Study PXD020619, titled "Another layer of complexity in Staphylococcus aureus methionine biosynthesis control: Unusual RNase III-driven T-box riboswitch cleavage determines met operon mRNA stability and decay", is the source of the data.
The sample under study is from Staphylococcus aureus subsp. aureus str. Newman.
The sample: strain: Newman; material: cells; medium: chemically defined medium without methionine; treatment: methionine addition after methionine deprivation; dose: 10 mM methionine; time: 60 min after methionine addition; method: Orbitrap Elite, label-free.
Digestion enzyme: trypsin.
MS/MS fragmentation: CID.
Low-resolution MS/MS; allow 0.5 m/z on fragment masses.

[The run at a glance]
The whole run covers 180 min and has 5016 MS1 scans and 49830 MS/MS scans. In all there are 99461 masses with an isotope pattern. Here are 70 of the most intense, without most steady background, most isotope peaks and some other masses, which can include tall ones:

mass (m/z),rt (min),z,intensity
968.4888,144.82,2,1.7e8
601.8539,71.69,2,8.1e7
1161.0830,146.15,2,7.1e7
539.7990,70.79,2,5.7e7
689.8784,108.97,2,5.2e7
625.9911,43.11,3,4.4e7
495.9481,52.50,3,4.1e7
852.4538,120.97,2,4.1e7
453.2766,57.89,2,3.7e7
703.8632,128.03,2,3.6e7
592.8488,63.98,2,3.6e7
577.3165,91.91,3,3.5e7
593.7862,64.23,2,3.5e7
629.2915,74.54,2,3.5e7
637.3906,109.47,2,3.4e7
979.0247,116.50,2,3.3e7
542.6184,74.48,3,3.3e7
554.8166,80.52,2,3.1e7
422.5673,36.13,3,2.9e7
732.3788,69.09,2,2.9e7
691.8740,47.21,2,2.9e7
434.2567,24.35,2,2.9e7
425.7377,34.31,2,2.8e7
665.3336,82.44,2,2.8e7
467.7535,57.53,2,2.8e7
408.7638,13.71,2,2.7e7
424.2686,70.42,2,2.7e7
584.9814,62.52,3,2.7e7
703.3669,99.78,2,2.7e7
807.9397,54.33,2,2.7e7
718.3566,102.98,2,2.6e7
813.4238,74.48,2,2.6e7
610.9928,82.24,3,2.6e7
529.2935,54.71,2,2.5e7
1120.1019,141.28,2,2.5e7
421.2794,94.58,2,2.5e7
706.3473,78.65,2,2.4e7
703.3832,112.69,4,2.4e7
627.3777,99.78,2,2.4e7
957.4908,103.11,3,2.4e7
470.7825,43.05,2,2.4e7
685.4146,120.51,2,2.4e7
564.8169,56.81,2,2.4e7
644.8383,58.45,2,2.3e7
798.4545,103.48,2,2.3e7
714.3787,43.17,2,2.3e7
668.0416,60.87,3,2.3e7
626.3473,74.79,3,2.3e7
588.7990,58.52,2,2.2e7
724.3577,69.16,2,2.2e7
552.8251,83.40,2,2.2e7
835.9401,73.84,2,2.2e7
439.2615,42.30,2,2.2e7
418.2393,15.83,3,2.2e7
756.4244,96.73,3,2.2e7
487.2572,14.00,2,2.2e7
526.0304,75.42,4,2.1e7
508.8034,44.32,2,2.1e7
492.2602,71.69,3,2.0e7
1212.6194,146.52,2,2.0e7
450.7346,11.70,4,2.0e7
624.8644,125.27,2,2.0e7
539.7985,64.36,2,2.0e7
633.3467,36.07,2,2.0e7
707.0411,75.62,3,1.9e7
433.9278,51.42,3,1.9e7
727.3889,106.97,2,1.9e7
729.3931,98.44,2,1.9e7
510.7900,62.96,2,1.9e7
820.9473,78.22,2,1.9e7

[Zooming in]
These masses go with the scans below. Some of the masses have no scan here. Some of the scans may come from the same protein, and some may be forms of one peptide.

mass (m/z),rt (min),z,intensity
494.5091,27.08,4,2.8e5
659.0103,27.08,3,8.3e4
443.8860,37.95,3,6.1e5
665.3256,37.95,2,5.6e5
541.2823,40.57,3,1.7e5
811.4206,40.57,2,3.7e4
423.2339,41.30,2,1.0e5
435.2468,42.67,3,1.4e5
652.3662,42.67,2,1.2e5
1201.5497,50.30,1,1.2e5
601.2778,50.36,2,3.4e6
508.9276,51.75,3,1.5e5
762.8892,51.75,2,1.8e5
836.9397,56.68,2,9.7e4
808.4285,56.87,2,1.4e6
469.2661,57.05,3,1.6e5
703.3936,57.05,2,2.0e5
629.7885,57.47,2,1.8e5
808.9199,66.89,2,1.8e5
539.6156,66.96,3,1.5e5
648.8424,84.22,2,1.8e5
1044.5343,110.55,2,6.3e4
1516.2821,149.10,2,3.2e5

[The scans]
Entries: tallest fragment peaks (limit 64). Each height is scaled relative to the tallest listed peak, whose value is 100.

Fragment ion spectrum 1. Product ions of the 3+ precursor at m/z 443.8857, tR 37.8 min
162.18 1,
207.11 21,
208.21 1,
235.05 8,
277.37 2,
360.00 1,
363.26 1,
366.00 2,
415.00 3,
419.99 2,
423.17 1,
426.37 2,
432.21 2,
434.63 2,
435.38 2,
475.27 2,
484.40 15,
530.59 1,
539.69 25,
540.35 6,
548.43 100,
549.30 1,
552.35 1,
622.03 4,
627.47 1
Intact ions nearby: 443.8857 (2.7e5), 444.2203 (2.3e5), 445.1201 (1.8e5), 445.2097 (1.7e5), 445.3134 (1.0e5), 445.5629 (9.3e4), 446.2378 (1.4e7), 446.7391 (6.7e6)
Leading candidate: SFQEAVDSYRK
Match confidence: 99%
Protein: Putative phosphoesterase NWMN_0885 (NWMN_0885, A6QFM5) (or a close relative)
Peak identities: 207.11 -> a2; 235.05 -> b2; 415.00 -> y10 3+; 419.99 -> y7 2+; 484.40 -> y8 2+; 539.69 -> y9-H2O 2+ or y9-NH3 2+; 548.43 -> y9 2+; 622.03 -> y10 2+

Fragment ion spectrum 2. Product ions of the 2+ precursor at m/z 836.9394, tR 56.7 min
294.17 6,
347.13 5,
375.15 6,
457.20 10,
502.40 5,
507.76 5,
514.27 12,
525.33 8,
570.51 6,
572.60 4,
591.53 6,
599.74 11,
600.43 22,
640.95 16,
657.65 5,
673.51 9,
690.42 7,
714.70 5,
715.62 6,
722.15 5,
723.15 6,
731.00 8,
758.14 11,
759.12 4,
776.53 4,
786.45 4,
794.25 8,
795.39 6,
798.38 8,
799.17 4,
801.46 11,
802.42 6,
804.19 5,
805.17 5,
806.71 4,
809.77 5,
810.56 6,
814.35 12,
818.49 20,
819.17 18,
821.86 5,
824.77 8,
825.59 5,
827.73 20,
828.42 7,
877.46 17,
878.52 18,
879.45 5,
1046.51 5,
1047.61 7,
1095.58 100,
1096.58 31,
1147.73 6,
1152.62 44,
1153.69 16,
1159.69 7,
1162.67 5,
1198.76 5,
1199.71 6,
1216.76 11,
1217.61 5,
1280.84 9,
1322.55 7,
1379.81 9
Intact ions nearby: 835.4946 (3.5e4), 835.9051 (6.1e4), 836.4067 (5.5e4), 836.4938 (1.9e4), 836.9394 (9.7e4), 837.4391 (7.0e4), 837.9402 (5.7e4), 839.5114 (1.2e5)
Leading candidate: ASSFK(+57.02)PTNNVIYFK
Match confidence: 70%
Protein: Putative phosphoesterase NWMN_0885 (NWMN_0885, A6QFM5) (or a close relative), if the peptide is right
Peak identities: 294.17 -> y2; 457.20 -> y3; 570.51 -> y4; 640.95 -> y10 2+; 758.14 -> y12 2+; 776.53 -> b7; 801.46 -> y13 2+; 1095.58 -> y9; 1096.58 -> y9 isotope; 1198.76 -> b11-H2O; 1199.71 -> b11-NH3; 1216.76 -> b11; 1217.61 -> b11 isotope; 1280.84 -> y10; 1379.81 -> b12

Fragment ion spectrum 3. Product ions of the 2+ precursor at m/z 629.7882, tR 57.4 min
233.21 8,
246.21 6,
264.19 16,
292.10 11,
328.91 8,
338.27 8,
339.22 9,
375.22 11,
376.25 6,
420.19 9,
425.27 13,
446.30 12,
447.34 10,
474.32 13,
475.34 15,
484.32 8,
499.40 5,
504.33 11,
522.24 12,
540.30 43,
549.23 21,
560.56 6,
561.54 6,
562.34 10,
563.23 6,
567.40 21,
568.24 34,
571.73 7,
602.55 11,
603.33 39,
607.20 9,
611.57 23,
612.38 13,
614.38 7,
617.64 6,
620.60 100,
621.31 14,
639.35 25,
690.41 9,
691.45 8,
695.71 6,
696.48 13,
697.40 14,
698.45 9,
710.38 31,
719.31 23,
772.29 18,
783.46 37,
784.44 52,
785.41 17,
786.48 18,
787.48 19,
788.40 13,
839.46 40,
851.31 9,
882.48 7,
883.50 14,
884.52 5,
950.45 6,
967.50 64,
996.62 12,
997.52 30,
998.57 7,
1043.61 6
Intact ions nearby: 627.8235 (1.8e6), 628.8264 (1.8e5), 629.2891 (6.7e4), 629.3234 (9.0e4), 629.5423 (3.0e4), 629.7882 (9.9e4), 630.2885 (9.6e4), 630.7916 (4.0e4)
Leading candidate: (+57.02)-SFQEAVDSYR
Match confidence: 70%
Protein: Putative phosphoesterase NWMN_0885 (NWMN_0885, A6QFM5) (or a close relative), if the peptide is right
Peak identities: 264.19 -> a2; 292.10 -> b2; 338.27 -> y2; 420.19 -> b3; 425.27 -> y3; 484.32 -> y8 2+; 522.24 -> y4-H2O; 540.30 -> y4; 549.23 -> b4; 603.33 -> b5-NH3; 620.60 -> p-H2O 2+; 639.35 -> y5; 710.38 -> y6; 719.31 -> b6; 839.46 -> y7; 950.45 -> y8-NH3; 967.50 -> y8

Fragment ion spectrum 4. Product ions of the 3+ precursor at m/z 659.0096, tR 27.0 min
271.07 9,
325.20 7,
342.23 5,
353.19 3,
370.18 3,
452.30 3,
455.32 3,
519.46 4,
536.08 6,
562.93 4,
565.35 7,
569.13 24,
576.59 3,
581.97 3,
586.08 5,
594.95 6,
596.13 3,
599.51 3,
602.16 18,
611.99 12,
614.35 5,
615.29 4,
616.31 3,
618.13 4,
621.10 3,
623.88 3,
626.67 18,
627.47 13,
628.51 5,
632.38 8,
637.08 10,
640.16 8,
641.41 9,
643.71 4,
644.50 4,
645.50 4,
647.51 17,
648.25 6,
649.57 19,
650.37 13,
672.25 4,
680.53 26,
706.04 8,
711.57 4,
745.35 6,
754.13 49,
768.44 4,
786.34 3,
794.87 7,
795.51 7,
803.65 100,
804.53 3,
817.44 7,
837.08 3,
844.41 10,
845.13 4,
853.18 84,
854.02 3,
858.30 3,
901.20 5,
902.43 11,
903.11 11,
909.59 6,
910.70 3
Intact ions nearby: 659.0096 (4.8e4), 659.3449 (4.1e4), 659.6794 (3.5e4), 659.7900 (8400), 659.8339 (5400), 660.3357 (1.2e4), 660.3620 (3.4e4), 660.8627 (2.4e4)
Leading candidate: GNVVVFHANKNDDYVKR
Match confidence: 99%
Protein: Signal peptidase IB (spsB, P0A070)
Peak identities: 271.07 -> b3; 370.18 -> b4; 565.35 -> y4; 569.13 -> y14 3+; 602.16 -> y15 3+; 611.99 -> y10 2+; 680.53 -> y11 2+ or y5; 754.13 -> y12 2+; 795.51 -> y6; 803.65 -> y13 2+; 844.41 -> y14-NH3 2+ or y14-H2O 2+; 853.18 -> y14 2+; 902.43 -> y15 2+; 909.59 -> y7; 910.70 -> y7 isotope

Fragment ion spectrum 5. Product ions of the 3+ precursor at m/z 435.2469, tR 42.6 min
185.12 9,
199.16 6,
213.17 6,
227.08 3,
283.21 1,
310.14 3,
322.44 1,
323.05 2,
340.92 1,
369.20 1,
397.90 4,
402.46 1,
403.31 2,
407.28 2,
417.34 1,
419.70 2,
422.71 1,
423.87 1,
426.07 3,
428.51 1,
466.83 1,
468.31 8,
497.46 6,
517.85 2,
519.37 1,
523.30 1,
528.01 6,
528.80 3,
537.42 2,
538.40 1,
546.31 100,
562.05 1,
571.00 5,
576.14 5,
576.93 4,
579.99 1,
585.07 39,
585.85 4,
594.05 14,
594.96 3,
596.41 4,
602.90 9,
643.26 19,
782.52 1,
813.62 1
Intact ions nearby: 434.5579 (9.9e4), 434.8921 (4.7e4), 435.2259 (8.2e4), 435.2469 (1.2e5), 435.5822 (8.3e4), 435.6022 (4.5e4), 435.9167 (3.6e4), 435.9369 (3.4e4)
Leading candidate: VIGVPGDKVEYK
Match confidence: 99%
Protein: Signal peptidase IB (spsB, P0A070)
Peak identities: 185.12 -> a2; 213.17 -> b2; 310.14 -> y2; 419.70 -> y7 2+; 468.31 -> y8 2+; 546.31 -> y10 2+; 594.05 -> y11-H2O 2+; 602.90 -> y11 2+

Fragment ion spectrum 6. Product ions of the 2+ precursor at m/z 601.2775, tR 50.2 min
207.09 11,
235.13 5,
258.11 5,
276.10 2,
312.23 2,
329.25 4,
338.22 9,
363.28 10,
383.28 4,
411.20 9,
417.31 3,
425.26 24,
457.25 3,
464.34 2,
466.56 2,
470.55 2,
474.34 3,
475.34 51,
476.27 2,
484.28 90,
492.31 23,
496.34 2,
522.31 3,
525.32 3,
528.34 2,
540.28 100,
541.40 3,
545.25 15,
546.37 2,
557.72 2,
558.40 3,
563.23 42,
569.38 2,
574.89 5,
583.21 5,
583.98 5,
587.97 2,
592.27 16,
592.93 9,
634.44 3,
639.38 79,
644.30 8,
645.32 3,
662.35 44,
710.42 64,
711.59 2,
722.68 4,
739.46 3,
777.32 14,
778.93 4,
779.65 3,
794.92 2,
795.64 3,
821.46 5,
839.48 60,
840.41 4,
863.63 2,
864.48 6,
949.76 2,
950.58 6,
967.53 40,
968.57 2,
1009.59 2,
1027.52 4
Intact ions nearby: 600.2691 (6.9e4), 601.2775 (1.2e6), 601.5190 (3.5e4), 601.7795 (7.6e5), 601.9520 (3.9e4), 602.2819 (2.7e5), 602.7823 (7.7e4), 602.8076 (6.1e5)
Leading candidate: SFQEAVDSYR
Match confidence: 99%
Protein: Putative phosphoesterase NWMN_0885 (NWMN_0885, A6QFM5) (or a close relative)
Peak identities: 207.09 -> a2; 235.13 -> b2; 338.22 -> y2; 363.28 -> b3; 411.20 -> y7-H2O 2+; 425.26 -> y3; 474.34 -> b4-H2O; 475.34 -> b4-NH3 or y8-H2O 2+; 484.28 -> y8 2+; 492.31 -> b4; 522.31 -> y4-H2O; 540.28 -> y4; 541.40 -> y4 isotope; 545.25 -> b5-H2O; 563.23 -> b5; 592.27 -> p-H2O 2+; 639.38 -> y5; 644.30 -> b6-H2O; 662.35 -> b6; 710.42 -> y6; 711.59 -> y6 isotope; 777.32 -> b7; 821.46 -> y7-H2O; 839.48 -> y7; 840.41 -> y7 isotope; 864.48 -> b8; 950.58 -> y8-NH3; 967.53 -> y8; 968.57 -> y8 isotope; 1009.59 -> b9-H2O; 1027.52 -> b9

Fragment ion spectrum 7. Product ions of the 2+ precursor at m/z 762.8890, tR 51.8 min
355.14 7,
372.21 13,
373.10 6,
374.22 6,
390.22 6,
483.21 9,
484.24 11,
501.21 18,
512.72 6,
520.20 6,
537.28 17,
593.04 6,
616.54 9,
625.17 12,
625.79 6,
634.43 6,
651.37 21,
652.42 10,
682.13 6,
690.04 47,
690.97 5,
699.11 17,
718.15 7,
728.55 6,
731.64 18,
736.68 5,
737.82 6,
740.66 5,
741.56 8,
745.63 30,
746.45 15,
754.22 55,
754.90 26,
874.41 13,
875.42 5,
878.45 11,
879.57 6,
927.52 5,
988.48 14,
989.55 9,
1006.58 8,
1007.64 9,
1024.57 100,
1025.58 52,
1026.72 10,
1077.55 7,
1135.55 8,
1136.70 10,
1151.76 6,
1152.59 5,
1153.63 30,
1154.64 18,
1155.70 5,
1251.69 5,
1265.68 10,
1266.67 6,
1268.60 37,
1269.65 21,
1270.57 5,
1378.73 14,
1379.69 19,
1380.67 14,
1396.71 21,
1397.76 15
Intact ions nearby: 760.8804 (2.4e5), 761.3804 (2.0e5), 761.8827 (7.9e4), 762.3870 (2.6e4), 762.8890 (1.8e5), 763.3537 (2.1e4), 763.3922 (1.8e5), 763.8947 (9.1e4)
Leading candidate: KQDEPYLNYNLK
Match confidence: 99%
Protein: Signal peptidase IB (spsB, P0A070)
Peak identities: 355.14 -> b3-NH3; 372.21 -> b3; 374.22 -> y3; 483.21 -> b4-H2O; 484.24 -> b4-NH3; 501.21 -> b4; 512.72 -> y8 2+; 520.20 -> y4-NH3; 537.28 -> y4; 625.79 -> y10-H2O 2+; 634.43 -> y5-NH3; 651.37 -> y5; 652.42 -> y5 isotope; 690.04 -> b11 2+ or y11-H2O 2+; 699.11 -> y11 2+; 754.22 -> p-H2O 2+; 874.41 -> b7; 875.42 -> b7 isotope; 927.52 -> y7; 988.48 -> b8; 989.55 -> b8 isotope; 1006.58 -> y8-H2O; 1024.57 -> y8; 1025.58 -> y8 isotope; 1135.55 -> y9-H2O; 1153.63 -> y9; 1154.64 -> y9 isotope; 1251.69 -> y10-NH3; 1265.68 -> b10; 1266.67 -> b10 isotope; 1268.60 -> y10; 1269.65 -> y10 isotope; 1378.73 -> b11; 1379.69 -> y11-NH3; 1380.67 -> y11-NH3 isotope; 1396.71 -> y11; 1397.76 -> y11 isotope

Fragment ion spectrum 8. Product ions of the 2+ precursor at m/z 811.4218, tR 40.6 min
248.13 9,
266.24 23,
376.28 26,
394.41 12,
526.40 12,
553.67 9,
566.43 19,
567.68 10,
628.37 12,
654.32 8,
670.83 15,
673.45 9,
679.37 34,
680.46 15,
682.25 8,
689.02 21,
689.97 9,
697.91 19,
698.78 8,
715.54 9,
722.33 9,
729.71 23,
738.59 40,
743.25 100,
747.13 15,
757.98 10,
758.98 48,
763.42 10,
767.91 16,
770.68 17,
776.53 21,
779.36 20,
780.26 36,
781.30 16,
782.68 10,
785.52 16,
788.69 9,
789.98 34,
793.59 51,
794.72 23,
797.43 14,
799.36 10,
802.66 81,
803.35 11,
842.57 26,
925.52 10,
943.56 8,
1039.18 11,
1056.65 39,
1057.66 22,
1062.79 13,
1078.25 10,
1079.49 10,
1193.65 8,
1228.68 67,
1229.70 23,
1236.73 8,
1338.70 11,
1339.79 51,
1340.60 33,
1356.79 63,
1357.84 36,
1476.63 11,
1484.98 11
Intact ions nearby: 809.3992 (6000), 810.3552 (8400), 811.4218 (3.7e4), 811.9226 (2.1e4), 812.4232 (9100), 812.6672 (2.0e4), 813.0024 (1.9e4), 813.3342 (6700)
Leading candidate: HKQGDYITGTFQVK
Match confidence: 99%
Protein: Signal peptidase IB (spsB, P0A070)
Peak identities: 248.13 -> b2-H2O; 266.24 -> b2; 376.28 -> b3-H2O; 394.41 -> b3; 566.43 -> b5; 679.37 -> y6; 680.46 -> y6 isotope; 689.02 -> b12 2+; 738.59 -> b13 2+; 743.25 -> y13 2+; 763.42 -> y7-NH3; 780.26 -> y7; 781.30 -> y7 isotope; 802.66 -> p-H2O 2+; 842.57 -> b7; 925.52 -> b8-H2O; 943.56 -> b8; 1056.65 -> y9; 1057.66 -> y9 isotope; 1228.68 -> y11; 1229.70 -> y11 isotope; 1338.70 -> y12-H2O; 1356.79 -> y12; 1357.84 -> y12 isotope; 1484.98 -> y13

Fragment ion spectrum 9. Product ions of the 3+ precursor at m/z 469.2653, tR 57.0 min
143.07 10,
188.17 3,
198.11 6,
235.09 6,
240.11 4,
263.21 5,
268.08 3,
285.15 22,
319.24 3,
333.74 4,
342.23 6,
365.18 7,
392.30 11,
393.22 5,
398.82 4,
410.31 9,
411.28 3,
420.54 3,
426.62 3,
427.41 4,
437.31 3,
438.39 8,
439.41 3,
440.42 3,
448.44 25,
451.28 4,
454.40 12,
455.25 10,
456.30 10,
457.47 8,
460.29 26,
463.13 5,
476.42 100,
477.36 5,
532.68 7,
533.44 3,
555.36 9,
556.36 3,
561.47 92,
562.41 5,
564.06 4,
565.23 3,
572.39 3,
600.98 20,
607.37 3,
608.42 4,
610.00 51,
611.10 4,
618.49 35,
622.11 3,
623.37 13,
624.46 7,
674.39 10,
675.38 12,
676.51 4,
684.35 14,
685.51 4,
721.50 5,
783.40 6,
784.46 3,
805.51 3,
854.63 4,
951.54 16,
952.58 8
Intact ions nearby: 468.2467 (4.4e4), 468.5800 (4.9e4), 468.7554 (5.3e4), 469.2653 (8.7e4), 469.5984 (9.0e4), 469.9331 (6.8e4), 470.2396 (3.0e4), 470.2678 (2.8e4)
Leading candidate: (+57.02)-INGIPAVEVHATK
Match confidence: 80%
Protein: Putative phosphoesterase NWMN_0885 (NWMN_0885, A6QFM5) (or a close relative), if the peptide is right
Peak identities: 143.07 -> a1 or b2 2+; 285.15 -> b2; 319.24 -> y3; 342.23 -> b3; 392.30 -> y7 2+; 437.31 -> b4-H2O; 456.30 -> y4; 476.42 -> y9 2+; 555.36 -> y5; 556.36 -> y5 isotope; 561.47 -> y11 2+; 618.49 -> y12 2+; 623.37 -> b6; 684.35 -> y6; 685.51 -> y6 isotope; 783.40 -> y7; 784.46 -> y7 isotope; 854.63 -> y8; 951.54 -> y9; 952.58 -> y9 isotope

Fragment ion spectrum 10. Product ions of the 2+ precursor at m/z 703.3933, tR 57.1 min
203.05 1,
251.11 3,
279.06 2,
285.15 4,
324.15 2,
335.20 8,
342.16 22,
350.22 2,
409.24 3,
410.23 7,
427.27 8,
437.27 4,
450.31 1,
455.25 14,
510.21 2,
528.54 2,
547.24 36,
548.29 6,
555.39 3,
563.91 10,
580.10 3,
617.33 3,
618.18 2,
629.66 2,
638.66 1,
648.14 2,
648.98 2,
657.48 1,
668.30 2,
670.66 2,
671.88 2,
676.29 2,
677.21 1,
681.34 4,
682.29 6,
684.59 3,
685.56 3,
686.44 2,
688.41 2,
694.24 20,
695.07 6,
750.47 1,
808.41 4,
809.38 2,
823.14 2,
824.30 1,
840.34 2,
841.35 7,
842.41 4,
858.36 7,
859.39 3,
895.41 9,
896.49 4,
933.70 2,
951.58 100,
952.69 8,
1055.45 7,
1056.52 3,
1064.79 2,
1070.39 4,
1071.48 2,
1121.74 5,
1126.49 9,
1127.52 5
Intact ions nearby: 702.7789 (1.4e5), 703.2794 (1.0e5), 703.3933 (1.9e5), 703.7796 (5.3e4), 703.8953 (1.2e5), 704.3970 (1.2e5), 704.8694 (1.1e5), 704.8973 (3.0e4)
Leading candidate: (+57.02)-INGIPAVEVHATK
Match confidence: 85%
Protein: Putative phosphoesterase NWMN_0885 (NWMN_0885, A6QFM5) (or a close relative)
Peak identities: 285.15 -> b2; 342.16 -> b3; 427.27 -> a4; 437.27 -> b4-H2O; 455.25 -> b4; 555.39 -> y5; 694.24 -> p-H2O 2+; 951.58 -> y9; 952.69 -> y9 isotope; 1064.79 -> y10; 1121.74 -> y11

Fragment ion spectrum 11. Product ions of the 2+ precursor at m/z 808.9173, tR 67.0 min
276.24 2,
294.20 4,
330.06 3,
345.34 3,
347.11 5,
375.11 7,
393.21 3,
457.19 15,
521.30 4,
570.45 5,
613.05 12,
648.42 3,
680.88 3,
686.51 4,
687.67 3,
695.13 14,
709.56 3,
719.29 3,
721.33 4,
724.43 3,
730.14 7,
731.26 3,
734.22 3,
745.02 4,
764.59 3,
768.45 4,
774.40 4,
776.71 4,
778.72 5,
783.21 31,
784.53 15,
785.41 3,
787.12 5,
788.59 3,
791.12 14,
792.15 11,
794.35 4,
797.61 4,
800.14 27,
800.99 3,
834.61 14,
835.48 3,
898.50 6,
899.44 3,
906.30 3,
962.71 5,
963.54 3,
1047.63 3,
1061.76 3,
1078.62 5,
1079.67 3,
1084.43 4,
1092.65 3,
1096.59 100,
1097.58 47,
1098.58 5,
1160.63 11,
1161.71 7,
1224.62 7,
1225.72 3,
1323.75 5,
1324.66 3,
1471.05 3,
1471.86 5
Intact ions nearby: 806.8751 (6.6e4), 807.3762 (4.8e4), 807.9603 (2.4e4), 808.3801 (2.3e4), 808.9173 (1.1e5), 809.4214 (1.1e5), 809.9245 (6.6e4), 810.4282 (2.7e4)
Leading candidate: ASSFKPTN(+0.98)NVIYFK
Match confidence: 95%
Protein: Putative phosphoesterase NWMN_0885 (NWMN_0885, A6QFM5) (or a close relative)
Peak identities: 276.24 -> y2-H2O; 294.20 -> y2; 375.11 -> b4-H2O; 393.21 -> b4; 457.19 -> y3; 521.30 -> b5; 570.45 -> y4; 613.05 -> y10 2+; 686.51 -> y11 2+; 719.29 -> b7; 783.21 -> y6; 800.14 -> p-H2O 2+; 834.61 -> b8; 835.48 -> b8 isotope; 898.50 -> y7; 899.44 -> y7 isotope; 1047.63 -> b10; 1078.62 -> y9-H2O; 1096.59 -> y9; 1097.58 -> y9 isotope; 1160.63 -> b11; 1161.71 -> b11 isotope; 1224.62 -> y10; 1225.72 -> y10 isotope; 1323.75 -> b12; 1324.66 -> b12 isotope

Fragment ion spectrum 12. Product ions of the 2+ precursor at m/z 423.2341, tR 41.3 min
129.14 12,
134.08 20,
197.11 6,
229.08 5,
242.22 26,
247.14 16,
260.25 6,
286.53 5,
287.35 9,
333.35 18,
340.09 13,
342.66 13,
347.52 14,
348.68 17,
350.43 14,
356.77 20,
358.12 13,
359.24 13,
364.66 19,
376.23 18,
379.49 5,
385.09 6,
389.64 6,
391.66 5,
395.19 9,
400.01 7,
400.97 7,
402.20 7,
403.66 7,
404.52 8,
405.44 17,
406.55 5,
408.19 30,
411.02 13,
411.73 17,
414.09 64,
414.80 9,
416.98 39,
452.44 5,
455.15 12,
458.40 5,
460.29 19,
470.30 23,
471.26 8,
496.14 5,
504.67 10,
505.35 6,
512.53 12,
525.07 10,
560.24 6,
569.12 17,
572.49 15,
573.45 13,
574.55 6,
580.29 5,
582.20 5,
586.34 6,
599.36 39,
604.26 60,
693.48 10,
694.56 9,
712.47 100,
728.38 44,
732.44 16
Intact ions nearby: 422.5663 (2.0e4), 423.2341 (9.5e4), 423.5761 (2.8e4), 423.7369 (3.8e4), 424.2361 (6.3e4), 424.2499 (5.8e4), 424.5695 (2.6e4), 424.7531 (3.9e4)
Leading candidate: KLIDEEV
Match confidence: 90%
Protein: Chromosome (Plasmid) partitioning protein ParA (SAP040A_040, D2J8C2)
Peak identities: 229.08 -> y2-H2O; 242.22 -> b2; 247.14 -> y2; 358.12 -> y3-H2O; 376.23 -> y3; 414.09 -> p-H2O 2+; 452.44 -> b4-H2O; 470.30 -> b4; 471.26 -> b4 isotope; 586.34 -> y5-H2O; 599.36 -> b5; 604.26 -> y5; 728.38 -> b6

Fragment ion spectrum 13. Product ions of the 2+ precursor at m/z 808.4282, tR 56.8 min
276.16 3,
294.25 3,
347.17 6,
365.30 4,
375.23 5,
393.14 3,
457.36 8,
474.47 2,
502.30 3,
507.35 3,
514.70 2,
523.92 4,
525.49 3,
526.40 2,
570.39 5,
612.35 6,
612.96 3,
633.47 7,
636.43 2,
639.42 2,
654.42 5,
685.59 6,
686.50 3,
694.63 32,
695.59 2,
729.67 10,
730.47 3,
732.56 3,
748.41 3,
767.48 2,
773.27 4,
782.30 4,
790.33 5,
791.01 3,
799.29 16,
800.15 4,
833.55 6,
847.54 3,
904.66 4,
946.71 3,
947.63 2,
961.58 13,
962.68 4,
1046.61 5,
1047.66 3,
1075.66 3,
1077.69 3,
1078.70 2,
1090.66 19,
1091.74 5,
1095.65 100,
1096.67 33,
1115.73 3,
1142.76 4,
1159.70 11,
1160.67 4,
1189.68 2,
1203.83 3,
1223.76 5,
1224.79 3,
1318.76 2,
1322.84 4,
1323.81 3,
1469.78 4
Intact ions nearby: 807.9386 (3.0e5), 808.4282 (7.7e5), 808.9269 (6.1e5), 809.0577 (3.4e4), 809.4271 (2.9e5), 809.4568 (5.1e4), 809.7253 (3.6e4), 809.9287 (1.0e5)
Against scan 11, the neutral mass is about 0.98 Da lighter. Shared peaks include that scan's b4, y2, y3 and y4.
Leading candidate: ASSFKPTNNVIYFK
Match confidence: 99%
Protein: Putative phosphoesterase NWMN_0885 (NWMN_0885, A6QFM5) (or a close relative)
Peak identities: 276.16 -> y2-H2O; 294.25 -> y2; 365.30 -> a4; 375.23 -> b4-H2O; 393.14 -> b4; 457.36 -> y3; 570.39 -> y4; 729.67 -> y12 2+; 799.29 -> p-H2O 2+; 833.55 -> b8; 1046.61 -> b10; 1047.66 -> b10 isotope; 1077.69 -> y9-H2O; 1095.65 -> y9; 1096.67 -> y9 isotope; 1159.70 -> b11; 1160.67 -> b11 isotope; 1223.76 -> y10; 1224.79 -> y10 isotope; 1322.84 -> b12; 1323.81 -> b12 isotope; 1469.78 -> b13

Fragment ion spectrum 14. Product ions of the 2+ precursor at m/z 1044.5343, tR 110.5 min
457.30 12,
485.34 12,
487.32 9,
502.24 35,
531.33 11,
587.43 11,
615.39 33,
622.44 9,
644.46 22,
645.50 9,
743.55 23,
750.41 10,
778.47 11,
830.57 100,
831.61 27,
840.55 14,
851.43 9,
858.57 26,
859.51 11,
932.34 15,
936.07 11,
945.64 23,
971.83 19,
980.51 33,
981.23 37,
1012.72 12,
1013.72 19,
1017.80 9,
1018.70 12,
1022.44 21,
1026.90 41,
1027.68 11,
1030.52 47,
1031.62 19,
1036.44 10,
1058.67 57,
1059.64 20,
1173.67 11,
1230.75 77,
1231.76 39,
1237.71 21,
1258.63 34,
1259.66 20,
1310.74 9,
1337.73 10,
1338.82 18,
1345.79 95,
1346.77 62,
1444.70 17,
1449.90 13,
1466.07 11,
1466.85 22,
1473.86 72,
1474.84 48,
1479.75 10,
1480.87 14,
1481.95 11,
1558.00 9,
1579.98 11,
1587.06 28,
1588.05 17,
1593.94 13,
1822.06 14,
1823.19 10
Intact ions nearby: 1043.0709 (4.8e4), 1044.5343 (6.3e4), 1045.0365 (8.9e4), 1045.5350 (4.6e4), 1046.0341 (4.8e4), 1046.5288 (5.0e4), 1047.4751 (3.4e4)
Leading candidate: (+57.02)-APFEIKDGDLDSVIEQVR
Match confidence: 85%
Protein: Putative phosphoesterase NWMN_0885 (NWMN_0885, A6QFM5)
Peak identities: 485.34 -> b4-NH3; 502.24 -> b4; 531.33 -> y4; 587.43 -> a5 or y10 2+; 615.39 -> b5; 644.46 -> y5; 645.50 -> y5 isotope; 743.55 -> y6 or b6; 830.57 -> y7; 831.61 -> y7 isotope; 840.55 -> b7-H2O; 858.57 -> b7; 859.51 -> b7 isotope; 932.34 -> y16 2+; 945.64 -> y8; 980.51 -> y17 2+; 1030.52 -> b9; 1031.62 -> b9 isotope; 1058.67 -> y9; 1059.64 -> y9 isotope; 1173.67 -> y10; 1230.75 -> y11; 1231.76 -> y11 isotope; 1258.63 -> b11; 1259.66 -> b11 isotope; 1345.79 -> y12; 1346.77 -> y12 isotope; 1444.70 -> b13; 1473.86 -> y13; 1474.84 -> y13 isotope; 1558.00 -> b14; 1587.06 -> y14; 1588.05 -> y14 isotope

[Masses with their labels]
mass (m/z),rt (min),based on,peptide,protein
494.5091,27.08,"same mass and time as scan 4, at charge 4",GNVVVFHANKNDDYVKR,spsB
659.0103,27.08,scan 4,GNVVVFHANKNDDYVKR,spsB
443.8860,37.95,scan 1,SFQEAVDSYRK,NWMN_0885 (or a close relative)
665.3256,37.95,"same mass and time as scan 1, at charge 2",SFQEAVDSYRK,NWMN_0885 (or a close relative)
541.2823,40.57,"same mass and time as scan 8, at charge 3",HKQGDYITGTFQVK,spsB
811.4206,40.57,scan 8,HKQGDYITGTFQVK,spsB
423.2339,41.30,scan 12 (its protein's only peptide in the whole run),KLIDEEV,Chromosome (Plasmid) partitioning protein ParA (D2J8C2) (rests on one peptide)
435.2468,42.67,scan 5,VIGVPGDKVEYK,spsB
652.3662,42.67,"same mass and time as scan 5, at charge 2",VIGVPGDKVEYK,spsB
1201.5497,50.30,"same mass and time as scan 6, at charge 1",SFQEAVDSYR,NWMN_0885 (or a close relative)
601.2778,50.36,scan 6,SFQEAVDSYR,NWMN_0885 (or a close relative)
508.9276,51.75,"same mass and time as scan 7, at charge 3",KQDEPYLNYNLK,spsB
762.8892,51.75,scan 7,KQDEPYLNYNLK,spsB
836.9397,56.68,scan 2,ASSFK(+57.02)PTNNVIYFK (uncertain),"NWMN_0885 (or a close relative), if the peptide is right"
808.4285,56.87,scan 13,ASSFKPTNNVIYFK,NWMN_0885 (or a close relative)
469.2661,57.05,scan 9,(+57.02)-INGIPAVEVHATK (uncertain),"NWMN_0885 (or a close relative), if the peptide is right"
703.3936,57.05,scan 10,(+57.02)-INGIPAVEVHATK,NWMN_0885 (or a close relative)
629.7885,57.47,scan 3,(+57.02)-SFQEAVDSYR (uncertain),"NWMN_0885 (or a close relative), if the peptide is right"
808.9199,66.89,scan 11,ASSFKPTN(+0.98)NVIYFK,NWMN_0885 (or a close relative)
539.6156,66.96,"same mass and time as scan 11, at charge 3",ASSFKPTN(+0.98)NVIYFK,NWMN_0885 (or a close relative)
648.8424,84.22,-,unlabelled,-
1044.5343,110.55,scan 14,(+57.02)-APFEIKDGDLDSVIEQVR,NWMN_0885
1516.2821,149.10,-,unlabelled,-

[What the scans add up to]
- Scans 1, 6, 10, 11, 13 and 14: 5 peptides of Putative phosphoesterase NWMN_0885 (NWMN_0885, A6QFM5). These scans cover residues 12-22, 39-56 and 59-85 of its 169 residues. 4 of the peptides could also come from a close relative. Scans 2, 3 and 9 may belong here too.
- Scans 4, 5, 7 and 8: 4 peptides of Signal peptidase IB (spsB, P0A070). These scans cover residues 62-90 and 100-125 of its 191 residues.